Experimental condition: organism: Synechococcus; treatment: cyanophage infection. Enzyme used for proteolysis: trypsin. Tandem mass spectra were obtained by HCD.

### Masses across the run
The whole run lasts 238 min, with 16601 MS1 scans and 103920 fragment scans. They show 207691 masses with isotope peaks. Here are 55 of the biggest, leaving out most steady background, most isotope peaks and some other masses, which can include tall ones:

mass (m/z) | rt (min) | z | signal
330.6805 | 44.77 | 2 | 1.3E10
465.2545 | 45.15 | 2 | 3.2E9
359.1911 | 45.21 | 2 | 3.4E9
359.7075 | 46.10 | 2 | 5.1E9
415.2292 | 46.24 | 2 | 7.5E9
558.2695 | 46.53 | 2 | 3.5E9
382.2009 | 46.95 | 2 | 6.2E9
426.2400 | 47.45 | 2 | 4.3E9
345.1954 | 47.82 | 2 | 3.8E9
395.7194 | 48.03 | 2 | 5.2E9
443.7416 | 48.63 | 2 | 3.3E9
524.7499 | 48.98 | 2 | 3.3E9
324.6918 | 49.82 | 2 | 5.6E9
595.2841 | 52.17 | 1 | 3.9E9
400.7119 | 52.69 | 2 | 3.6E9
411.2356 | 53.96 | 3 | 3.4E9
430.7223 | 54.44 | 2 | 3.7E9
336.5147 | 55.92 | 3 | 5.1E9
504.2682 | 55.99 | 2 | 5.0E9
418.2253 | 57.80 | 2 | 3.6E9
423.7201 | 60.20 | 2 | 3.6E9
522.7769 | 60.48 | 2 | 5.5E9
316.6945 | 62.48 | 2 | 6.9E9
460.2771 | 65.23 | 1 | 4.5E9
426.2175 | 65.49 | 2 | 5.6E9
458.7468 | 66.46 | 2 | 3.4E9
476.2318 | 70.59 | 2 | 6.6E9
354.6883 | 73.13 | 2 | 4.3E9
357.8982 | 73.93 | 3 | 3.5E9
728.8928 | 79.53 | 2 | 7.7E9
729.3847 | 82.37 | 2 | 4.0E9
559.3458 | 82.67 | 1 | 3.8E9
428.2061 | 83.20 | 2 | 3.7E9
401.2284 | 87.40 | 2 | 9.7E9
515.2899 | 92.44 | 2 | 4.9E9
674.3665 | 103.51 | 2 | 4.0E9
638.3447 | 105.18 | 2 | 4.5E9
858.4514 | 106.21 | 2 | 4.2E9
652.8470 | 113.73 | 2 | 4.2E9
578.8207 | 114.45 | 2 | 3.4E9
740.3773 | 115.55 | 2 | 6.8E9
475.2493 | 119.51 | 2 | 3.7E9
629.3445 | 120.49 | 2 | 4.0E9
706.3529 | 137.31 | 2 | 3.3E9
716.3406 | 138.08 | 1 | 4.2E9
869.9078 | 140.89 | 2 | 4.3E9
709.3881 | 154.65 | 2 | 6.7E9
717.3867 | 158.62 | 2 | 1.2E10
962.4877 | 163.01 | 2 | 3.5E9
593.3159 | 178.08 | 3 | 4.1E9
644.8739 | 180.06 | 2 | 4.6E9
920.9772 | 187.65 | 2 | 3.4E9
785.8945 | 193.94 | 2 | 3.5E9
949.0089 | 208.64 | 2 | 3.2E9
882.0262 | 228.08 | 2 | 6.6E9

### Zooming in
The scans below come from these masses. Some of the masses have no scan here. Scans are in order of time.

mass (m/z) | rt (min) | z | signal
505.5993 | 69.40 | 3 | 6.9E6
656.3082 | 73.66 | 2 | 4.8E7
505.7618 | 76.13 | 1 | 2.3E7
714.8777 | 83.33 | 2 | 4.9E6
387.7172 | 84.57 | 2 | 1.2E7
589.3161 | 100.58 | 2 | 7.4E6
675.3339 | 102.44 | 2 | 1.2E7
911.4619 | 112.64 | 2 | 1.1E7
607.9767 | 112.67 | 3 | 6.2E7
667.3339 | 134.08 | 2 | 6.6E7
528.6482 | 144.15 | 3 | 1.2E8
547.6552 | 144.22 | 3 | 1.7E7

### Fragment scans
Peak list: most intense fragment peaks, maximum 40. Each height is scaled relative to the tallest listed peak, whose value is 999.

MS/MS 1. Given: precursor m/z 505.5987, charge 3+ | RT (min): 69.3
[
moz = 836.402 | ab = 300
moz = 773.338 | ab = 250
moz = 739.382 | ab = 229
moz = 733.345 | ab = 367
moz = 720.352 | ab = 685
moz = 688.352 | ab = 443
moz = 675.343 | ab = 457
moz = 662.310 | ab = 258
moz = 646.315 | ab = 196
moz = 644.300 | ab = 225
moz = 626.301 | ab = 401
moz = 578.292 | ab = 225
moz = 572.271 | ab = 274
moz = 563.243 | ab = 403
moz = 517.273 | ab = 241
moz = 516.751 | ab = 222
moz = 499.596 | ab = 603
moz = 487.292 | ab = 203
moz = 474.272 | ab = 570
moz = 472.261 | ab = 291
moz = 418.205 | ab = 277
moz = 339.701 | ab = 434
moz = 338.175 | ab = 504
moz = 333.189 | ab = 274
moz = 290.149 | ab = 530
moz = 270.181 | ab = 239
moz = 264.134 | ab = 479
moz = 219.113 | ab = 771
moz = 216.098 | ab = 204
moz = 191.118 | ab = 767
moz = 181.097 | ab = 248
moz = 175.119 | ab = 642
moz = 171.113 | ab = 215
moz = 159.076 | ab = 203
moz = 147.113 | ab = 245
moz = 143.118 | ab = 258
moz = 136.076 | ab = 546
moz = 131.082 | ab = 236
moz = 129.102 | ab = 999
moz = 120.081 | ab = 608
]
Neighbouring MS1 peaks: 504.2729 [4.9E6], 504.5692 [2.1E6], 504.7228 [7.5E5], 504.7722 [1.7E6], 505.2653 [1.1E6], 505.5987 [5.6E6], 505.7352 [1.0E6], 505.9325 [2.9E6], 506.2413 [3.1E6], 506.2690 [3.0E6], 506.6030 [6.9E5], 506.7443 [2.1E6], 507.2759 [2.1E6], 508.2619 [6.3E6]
Hits:
1) QLIQKEEEVENR (high, 90%)
Peak labels: {"175.119": "y1 +R", "418.205": "y3 +EN", "517.273": "y4 +V", "646.315": "y5 +E", "516.751": "y8++ +KEE", "572.271": "y9-NH3++", "499.596": "precursor-H2O+++"}

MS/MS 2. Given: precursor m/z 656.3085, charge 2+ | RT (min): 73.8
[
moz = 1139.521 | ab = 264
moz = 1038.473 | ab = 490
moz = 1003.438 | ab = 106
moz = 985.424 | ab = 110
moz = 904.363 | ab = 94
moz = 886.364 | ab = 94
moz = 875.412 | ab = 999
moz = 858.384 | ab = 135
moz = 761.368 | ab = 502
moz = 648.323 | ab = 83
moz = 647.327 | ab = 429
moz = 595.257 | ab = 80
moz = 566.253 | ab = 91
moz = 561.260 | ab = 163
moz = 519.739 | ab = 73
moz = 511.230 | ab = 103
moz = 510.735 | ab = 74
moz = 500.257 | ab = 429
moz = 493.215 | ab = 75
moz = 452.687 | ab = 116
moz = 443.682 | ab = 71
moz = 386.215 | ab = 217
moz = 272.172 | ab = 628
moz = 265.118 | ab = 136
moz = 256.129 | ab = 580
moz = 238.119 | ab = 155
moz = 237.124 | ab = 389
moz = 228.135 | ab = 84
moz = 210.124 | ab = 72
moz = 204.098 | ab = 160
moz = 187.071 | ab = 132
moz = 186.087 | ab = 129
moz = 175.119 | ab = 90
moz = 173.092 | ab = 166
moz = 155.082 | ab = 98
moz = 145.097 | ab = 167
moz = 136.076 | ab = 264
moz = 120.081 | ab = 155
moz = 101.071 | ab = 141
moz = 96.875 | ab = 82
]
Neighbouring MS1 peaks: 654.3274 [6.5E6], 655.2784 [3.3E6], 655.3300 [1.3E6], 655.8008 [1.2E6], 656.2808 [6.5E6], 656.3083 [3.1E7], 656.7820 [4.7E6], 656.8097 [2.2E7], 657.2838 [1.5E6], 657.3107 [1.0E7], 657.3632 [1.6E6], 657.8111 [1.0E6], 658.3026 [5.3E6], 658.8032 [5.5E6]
Hits:
1) ATTYNNFNNPR (very high, 99%)
Peak labels: {"175.119": "y1 +R", "272.172": "y2 +P", "386.215": "y3 +N", "500.257": "y4 +N", "647.327": "y5 +F", "761.368": "y6 +N", "875.412": "y7 +N", "1038.473": "y8 +Y", "519.739": "y8++", "1139.521": "y9 +T", "173.092": "b2 +AT", "858.384": "y7-NH3", "511.230": "y8-NH3++", "561.260": "y9-H2O++", "155.082": "b2-H2O", "256.129": "b3-H2O", "145.097": "a2", "237.124": "internal-TY-CO", "265.118": "internal-TY", "120.081": "immonium F", "136.076": "immonium Y"}

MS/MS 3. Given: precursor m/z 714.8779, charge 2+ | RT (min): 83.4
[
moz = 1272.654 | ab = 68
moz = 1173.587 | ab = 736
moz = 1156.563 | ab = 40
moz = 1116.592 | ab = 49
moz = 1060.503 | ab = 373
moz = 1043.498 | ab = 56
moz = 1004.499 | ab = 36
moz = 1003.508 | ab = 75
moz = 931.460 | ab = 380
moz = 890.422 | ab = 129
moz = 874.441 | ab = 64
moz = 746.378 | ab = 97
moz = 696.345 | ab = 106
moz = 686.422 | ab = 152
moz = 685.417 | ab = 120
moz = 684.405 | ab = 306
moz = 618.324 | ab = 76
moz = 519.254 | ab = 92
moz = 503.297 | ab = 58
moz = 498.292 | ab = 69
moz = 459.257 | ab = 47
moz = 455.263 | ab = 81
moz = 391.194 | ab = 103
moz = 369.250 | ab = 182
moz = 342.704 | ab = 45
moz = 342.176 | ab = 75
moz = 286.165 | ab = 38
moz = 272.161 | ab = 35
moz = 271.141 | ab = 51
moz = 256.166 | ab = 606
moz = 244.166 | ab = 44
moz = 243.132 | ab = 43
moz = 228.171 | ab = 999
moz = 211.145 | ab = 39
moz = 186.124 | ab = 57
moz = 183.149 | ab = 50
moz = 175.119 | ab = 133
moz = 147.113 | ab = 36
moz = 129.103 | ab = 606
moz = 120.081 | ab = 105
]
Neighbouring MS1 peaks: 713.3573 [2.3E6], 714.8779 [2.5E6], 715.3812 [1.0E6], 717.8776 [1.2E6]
Hits:
1) (+57.02)-VVLEGQQVQSER (moderate, 80%)
2) anything else (very low, 20%)
Peak labels: {"175.119": "y1 +R", "391.194": "y3 +SE", "519.254": "y4 +Q", "618.324": "y5 +V", "746.378": "y6 +Q", "874.441": "y7 +Q", "931.460": "y8 +G", "1060.503": "y9 +E", "1173.587": "y10 +L", "1272.654": "y11 +V", "256.166": "b2 +(+57.02)-VV", "369.250": "b3 +L", "498.292": "b4 +E", "1156.563": "y10-NH3", "129.103": "a1", "228.171": "a2", "243.132": "internal-LE"}

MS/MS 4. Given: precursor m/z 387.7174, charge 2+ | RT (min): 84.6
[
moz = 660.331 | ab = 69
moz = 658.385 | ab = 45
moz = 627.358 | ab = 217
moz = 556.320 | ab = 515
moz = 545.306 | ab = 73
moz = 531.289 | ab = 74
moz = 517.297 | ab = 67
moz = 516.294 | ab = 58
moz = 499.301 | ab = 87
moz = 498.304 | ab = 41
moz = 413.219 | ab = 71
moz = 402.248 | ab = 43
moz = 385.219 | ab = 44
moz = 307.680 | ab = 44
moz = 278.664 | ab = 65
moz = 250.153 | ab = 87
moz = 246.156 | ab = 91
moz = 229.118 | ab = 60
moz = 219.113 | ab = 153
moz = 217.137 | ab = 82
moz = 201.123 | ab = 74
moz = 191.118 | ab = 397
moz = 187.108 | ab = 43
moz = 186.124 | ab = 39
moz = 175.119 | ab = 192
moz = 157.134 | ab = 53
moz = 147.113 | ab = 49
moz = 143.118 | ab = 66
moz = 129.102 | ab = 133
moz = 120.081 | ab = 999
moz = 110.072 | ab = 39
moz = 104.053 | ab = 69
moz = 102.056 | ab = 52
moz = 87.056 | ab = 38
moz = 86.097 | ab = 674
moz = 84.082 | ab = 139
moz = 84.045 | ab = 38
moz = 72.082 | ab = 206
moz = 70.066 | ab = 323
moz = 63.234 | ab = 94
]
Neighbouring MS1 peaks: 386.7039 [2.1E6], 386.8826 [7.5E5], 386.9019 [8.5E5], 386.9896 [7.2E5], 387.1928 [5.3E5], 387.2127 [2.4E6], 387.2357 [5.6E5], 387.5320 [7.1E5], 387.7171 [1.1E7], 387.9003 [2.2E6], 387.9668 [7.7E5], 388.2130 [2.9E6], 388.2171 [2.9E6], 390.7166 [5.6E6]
Hits:
1) FAGPNLR (very high, 98%)
Peak labels: {"175.119": "y1 +R", "402.248": "y3 +NL", "499.301": "y4 +P", "250.153": "y4++", "556.320": "y5 +G", "278.664": "y5++", "627.358": "y6 +A", "219.113": "b2 +FA", "385.219": "y3-NH3", "191.118": "a2", "70.066": "immonium P", "86.097": "immonium L/I", "87.056": "immonium N", "120.081": "immonium F"}

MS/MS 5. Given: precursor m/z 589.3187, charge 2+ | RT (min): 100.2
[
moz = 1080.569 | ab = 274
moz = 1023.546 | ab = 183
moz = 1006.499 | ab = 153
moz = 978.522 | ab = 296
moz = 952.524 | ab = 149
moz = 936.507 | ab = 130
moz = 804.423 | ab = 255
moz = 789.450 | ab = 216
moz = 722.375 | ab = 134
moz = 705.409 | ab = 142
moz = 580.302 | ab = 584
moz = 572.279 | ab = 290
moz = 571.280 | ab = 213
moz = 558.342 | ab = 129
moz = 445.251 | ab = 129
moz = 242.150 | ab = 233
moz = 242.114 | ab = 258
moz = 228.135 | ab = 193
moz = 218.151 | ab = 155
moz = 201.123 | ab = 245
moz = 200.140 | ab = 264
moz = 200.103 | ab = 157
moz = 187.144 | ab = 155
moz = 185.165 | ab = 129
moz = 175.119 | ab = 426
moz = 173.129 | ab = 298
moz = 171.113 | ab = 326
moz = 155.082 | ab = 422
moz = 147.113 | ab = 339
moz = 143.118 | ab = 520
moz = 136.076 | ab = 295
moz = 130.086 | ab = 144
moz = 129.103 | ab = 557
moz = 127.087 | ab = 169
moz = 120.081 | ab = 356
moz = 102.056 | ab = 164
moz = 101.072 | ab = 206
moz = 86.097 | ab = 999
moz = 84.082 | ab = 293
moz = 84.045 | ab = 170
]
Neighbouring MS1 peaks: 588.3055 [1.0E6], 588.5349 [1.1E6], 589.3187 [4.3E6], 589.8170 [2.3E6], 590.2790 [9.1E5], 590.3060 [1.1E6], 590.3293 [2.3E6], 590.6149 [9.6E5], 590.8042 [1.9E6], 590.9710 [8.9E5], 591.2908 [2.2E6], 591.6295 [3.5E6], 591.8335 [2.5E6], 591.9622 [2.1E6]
Hits:
1) PGSFSNVVATAK (high, 90%)
Peak labels: {"147.113": "y1 +K", "218.151": "y2 +A", "789.450": "y8", "1023.546": "y10 +SF", "1080.569": "y11 +G", "155.082": "b2 +PG", "242.114": "b3 +S", "129.103": "y1-H2O", "130.086": "y1-NH3", "200.140": "y2-H2O", "201.123": "y2-NH3", "127.087": "a2", "84.082": "immonium K-NH3", "120.081": "immonium F"}

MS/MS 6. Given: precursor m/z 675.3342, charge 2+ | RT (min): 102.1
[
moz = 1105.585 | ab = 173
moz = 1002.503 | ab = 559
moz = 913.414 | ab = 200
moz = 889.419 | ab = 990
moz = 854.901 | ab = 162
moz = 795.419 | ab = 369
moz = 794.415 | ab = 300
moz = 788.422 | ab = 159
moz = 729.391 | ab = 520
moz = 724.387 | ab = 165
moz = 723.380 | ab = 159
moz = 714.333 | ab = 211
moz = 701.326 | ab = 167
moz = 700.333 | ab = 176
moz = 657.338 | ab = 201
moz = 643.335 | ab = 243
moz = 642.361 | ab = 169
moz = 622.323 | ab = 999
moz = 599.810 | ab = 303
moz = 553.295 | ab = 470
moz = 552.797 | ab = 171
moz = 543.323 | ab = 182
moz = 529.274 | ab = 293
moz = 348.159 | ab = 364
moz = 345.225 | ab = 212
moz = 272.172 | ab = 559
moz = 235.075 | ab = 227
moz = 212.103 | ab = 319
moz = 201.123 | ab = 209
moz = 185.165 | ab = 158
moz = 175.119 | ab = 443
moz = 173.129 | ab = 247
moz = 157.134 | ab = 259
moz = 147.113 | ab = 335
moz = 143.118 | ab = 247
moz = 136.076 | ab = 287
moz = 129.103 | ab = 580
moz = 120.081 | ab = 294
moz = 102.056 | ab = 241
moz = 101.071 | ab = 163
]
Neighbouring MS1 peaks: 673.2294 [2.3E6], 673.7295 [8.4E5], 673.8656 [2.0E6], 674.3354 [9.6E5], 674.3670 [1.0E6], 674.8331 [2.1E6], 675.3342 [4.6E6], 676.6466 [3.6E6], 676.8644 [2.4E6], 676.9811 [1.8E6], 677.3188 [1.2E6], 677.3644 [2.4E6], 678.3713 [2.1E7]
Hits:
1) LSM(+15.99)IC(+57.02)SIQEPR (very high, 99%)
Peak labels: {"175.119": "y1 +R", "272.172": "y2 +P", "529.274": "y4 +QE", "642.361": "y5 +I", "729.391": "y6 +S", "889.419": "y7 +C(+57.02)", "1002.503": "y8 +I", "201.123": "b2 +LS", "348.159": "b3 +M(+15.99)", "173.129": "a2", "643.335": "precursor-CH4SO++", "101.071": "immonium Q", "102.056": "immonium E"}

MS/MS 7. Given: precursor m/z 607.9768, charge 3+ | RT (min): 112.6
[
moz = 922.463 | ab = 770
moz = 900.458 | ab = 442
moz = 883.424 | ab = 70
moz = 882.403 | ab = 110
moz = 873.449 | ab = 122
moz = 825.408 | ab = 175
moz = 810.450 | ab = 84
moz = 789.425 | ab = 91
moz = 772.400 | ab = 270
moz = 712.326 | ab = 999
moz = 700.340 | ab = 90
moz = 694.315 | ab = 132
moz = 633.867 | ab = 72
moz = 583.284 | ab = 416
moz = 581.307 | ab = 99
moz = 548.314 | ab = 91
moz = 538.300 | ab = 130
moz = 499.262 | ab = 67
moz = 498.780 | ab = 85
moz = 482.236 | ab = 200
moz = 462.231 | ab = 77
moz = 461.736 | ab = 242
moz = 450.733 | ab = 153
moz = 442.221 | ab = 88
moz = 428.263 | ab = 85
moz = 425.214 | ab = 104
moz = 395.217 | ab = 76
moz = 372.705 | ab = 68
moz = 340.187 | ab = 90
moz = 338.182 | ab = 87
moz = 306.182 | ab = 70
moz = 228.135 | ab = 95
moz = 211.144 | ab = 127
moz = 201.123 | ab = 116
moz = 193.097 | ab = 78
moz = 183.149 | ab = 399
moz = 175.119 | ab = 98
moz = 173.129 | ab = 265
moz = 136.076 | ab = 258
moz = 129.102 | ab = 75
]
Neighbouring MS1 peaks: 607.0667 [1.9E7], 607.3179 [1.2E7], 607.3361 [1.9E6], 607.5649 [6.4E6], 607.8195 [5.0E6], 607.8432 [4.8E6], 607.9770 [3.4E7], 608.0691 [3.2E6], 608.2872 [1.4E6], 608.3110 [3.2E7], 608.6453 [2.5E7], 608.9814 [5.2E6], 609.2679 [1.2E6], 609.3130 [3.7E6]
Hits:
1) TVSHLAYQPIETGSYR (very high, 99%)
Peak labels: {"175.119": "y1 +R", "338.182": "y2 +Y", "482.236": "y4 +GS", "583.284": "y5 +T", "712.326": "y6 +E", "825.408": "y7 +I", "922.463": "y8 +P", "461.736": "y8++", "201.123": "b2 +TV", "425.214": "b4 +SH", "538.300": "b5 +L", "772.400": "b7 +AY", "900.458": "b8 +Q", "450.733": "b8++", "499.262": "b9++ +P", "694.315": "y6-H2O", "883.424": "b8-NH3", "442.221": "b8-NH3++", "173.129": "a2", "183.149": "internal-PI-CO", "211.144": "internal-PI", "340.187": "internal-PIE", "136.076": "immonium Y"}

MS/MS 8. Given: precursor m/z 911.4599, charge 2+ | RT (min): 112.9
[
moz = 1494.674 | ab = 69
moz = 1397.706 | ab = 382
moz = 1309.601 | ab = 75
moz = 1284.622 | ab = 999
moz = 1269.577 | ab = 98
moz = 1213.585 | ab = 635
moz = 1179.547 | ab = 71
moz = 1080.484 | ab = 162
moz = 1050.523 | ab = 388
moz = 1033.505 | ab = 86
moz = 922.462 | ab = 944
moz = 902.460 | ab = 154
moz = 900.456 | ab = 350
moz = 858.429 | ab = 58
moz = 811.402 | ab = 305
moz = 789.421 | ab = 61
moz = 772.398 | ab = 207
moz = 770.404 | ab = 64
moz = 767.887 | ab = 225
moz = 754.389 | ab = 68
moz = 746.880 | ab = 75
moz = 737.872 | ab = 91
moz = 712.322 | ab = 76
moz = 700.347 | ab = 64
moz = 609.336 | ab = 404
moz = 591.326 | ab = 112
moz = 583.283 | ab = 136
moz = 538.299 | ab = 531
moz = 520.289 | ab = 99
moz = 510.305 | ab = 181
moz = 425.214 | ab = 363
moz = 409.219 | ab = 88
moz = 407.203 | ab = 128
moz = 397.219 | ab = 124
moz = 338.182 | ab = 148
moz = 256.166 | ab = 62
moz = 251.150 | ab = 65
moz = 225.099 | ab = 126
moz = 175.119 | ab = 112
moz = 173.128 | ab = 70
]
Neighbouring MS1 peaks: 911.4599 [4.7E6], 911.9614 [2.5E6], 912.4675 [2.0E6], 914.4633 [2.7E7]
Same neutral mass as scan 7, at another charge and at about the same time. Shared peaks include scan 7's b5, b7, b8, y1, y2, y5, y6 and y8.
Hits:
1) TVSHLAYQPIETGSYR (very high, 99%)
Peak labels: {"175.119": "y1 +R", "338.182": "y2 +Y", "583.283": "y5 +TGS", "712.322": "y6 +E", "922.462": "y8 +PI", "1050.523": "y9 +Q", "1213.585": "y10 +Y", "1284.622": "y11 +A", "767.887": "y13++ +HL", "811.402": "y14++ +S", "425.214": "b4", "538.299": "b5 +L", "609.336": "b6 +A", "772.398": "b7 +Y", "900.456": "b8 +Q", "1397.706": "b13", "1033.505": "y9-NH3", "407.203": "b4-H2O", "520.289": "b5-H2O", "591.326": "b6-H2O", "754.389": "b7-H2O", "173.128": "a2", "397.219": "a4", "510.305": "a5", "902.460": "precursor-H2O++", "225.099": "internal-SH", "251.150": "internal-HL", "409.219": "internal-SHLA"}

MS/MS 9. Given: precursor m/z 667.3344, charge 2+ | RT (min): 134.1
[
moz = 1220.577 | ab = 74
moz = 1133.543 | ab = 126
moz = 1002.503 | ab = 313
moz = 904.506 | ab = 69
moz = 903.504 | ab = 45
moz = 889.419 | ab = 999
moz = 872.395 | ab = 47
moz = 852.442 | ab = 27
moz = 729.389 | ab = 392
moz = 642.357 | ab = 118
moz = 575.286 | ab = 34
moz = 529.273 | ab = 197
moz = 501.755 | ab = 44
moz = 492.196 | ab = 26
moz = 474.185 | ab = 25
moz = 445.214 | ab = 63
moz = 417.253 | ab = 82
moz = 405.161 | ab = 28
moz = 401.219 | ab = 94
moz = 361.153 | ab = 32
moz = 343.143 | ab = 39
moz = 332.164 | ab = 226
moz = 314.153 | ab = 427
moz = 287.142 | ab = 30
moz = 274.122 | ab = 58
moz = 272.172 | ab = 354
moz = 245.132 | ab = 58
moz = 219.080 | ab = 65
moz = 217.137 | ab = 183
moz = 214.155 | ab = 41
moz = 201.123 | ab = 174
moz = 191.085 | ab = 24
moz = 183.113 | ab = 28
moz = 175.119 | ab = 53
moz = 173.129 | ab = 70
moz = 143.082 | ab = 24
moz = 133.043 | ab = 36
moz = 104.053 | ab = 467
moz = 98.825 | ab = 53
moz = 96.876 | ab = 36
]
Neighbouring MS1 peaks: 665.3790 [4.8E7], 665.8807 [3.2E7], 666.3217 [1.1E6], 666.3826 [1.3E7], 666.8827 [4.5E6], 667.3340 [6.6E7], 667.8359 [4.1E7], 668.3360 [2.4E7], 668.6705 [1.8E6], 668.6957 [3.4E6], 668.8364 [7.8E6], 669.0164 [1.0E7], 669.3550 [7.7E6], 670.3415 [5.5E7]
Compared with scan 6, this peptide measures about 16.00 Da lighter. Recurring here: that scan's b2, y1, y2, y4, y5, y6, y7 and y8. Moved by the same mass: that scan's b3 to 332.164.
Hits:
1) LSMIC(+57.02)SIQEPR (very high, 99%)
Peak labels: {"175.119": "y1 +R", "272.172": "y2 +P", "401.219": "y3 +E", "529.273": "y4 +Q", "642.357": "y5 +I", "729.389": "y6 +S", "889.419": "y7 +C(+57.02)", "445.214": "y7++", "1002.503": "y8 +I", "501.755": "y8++", "1133.543": "y9 +M", "1220.577": "y10 +S", "201.123": "b2 +LS", "332.164": "b3 +M", "872.395": "y7-NH3", "183.113": "b2-H2O", "314.153": "b3-H2O", "173.129": "a2", "191.085": "internal-SM-CO", "217.137": "internal-MI-CO", "219.080": "internal-SM", "245.132": "internal-MI", "274.122": "internal-IC(+57.02)", "343.143": "internal-IC(+57.02)S-H2O", "361.153": "internal-IC(+57.02)S", "405.161": "internal-MIC(+57.02)", "492.196": "internal-SMIC(+57.02)", "104.053": "immonium M", "133.043": "immonium C(cam)"}

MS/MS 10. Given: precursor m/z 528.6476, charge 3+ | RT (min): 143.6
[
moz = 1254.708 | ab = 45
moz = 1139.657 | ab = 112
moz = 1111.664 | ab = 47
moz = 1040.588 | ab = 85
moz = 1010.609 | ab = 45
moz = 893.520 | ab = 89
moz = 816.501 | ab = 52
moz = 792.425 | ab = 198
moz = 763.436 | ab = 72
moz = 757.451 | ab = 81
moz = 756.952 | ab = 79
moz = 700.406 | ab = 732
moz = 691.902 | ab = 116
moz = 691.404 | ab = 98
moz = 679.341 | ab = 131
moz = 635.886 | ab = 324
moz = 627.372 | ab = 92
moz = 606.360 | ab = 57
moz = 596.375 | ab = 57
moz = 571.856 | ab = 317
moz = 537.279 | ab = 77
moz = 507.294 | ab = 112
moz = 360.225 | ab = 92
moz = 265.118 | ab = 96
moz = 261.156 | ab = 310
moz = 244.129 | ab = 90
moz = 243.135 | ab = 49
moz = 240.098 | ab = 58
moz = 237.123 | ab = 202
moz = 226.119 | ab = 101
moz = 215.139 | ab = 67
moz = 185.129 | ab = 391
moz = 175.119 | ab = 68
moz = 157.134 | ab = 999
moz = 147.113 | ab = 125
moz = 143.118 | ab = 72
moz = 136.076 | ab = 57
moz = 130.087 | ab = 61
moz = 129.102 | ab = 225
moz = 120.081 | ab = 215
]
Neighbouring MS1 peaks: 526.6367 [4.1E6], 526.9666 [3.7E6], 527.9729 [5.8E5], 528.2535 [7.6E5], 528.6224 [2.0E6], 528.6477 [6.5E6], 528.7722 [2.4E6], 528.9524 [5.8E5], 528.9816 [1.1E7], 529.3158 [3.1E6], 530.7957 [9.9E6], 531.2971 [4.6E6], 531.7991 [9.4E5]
Hits:
1) ALEQGLRPIVFVNK (very high, 99%)
Peak labels: {"147.113": "y1 +K", "261.156": "y2 +N", "360.225": "y3 +V", "507.294": "y4 +F", "606.360": "y5 +V", "816.501": "y7 +PI", "571.856": "y10++ +GLR", "635.886": "y11++ +Q", "700.406": "y12++ +E", "756.952": "y13++ +L", "185.129": "b2 +AL", "129.102": "y1-H2O", "130.087": "y1-NH3", "244.129": "y2-NH3", "627.372": "y11-NH3++", "691.404": "y12-H2O++", "157.134": "a2", "215.139": "internal-LE-CO", "243.135": "internal-LE", "120.081": "immonium F", "691.902": "y12-H2O++ iso1", "757.451": "y13++ iso1"}

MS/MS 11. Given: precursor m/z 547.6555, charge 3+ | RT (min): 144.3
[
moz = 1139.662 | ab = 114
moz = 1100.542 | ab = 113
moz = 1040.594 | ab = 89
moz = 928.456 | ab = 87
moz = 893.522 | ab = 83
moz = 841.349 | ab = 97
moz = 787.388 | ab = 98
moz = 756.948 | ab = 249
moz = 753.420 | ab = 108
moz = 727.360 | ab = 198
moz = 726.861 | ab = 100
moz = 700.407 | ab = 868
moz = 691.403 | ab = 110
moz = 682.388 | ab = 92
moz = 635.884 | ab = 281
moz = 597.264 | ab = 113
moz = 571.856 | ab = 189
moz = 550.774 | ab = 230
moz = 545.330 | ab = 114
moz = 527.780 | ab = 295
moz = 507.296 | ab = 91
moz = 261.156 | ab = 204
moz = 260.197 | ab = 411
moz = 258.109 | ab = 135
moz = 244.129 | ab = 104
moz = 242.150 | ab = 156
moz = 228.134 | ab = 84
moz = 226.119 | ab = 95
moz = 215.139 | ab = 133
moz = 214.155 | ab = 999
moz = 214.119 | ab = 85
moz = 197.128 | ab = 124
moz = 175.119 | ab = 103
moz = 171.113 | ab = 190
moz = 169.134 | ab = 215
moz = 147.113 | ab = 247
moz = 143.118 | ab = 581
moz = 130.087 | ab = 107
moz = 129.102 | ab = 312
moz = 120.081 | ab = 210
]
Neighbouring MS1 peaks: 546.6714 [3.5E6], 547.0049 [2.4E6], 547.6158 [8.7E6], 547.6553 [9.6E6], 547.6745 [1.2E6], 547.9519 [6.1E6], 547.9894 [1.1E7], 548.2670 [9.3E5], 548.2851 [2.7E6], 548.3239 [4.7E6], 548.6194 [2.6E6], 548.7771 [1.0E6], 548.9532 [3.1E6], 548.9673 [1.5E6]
Against scan 10, the neutral mass is about 57.02 Da heavier. Shared peaks include scan 10's y1, y2, y4, y10++, y11++, y12++ and y13++. Shifted by that mass: that scan's b2 to 242.150.
Hits:
1) (+57.02)-ALEQGLRPIVFVNK (moderate, 80%)
2) anything else (very low, 20%)
Peak labels: {"147.113": "y1 +K", "261.156": "y2 +N", "507.296": "y4 +FV", "571.856": "y10++", "635.884": "y11++ +Q", "700.407": "y12++ +E", "756.948": "y13++ +L", "242.150": "b2 +(+57.02)-AL", "129.102": "y1-H2O", "130.087": "y1-NH3", "244.129": "y2-NH3", "691.403": "y12-H2O++", "682.388": "b12-NH3++", "214.155": "a2", "143.118": "internal-GL-CO", "171.113": "internal-GL", "214.119": "internal-VN", "258.109": "internal-EQ", "120.081": "immonium F"}

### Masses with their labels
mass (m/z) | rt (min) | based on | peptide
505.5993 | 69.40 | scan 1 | QLIQKEEEVENR
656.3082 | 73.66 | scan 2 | ATTYNNFNNPR
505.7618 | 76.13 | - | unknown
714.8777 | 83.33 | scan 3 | (+57.02)-VVLEGQQVQSER (uncertain)
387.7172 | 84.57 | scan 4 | FAGPNLR
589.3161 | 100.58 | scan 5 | PGSFSNVVATAK
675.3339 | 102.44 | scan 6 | LSM(+15.99)IC(+57.02)SIQEPR
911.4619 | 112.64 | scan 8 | TVSHLAYQPIETGSYR
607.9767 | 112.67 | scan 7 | TVSHLAYQPIETGSYR
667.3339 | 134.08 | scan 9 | LSMIC(+57.02)SIQEPR
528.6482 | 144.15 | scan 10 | ALEQGLRPIVFVNK
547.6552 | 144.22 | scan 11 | (+57.02)-ALEQGLRPIVFVNK (uncertain)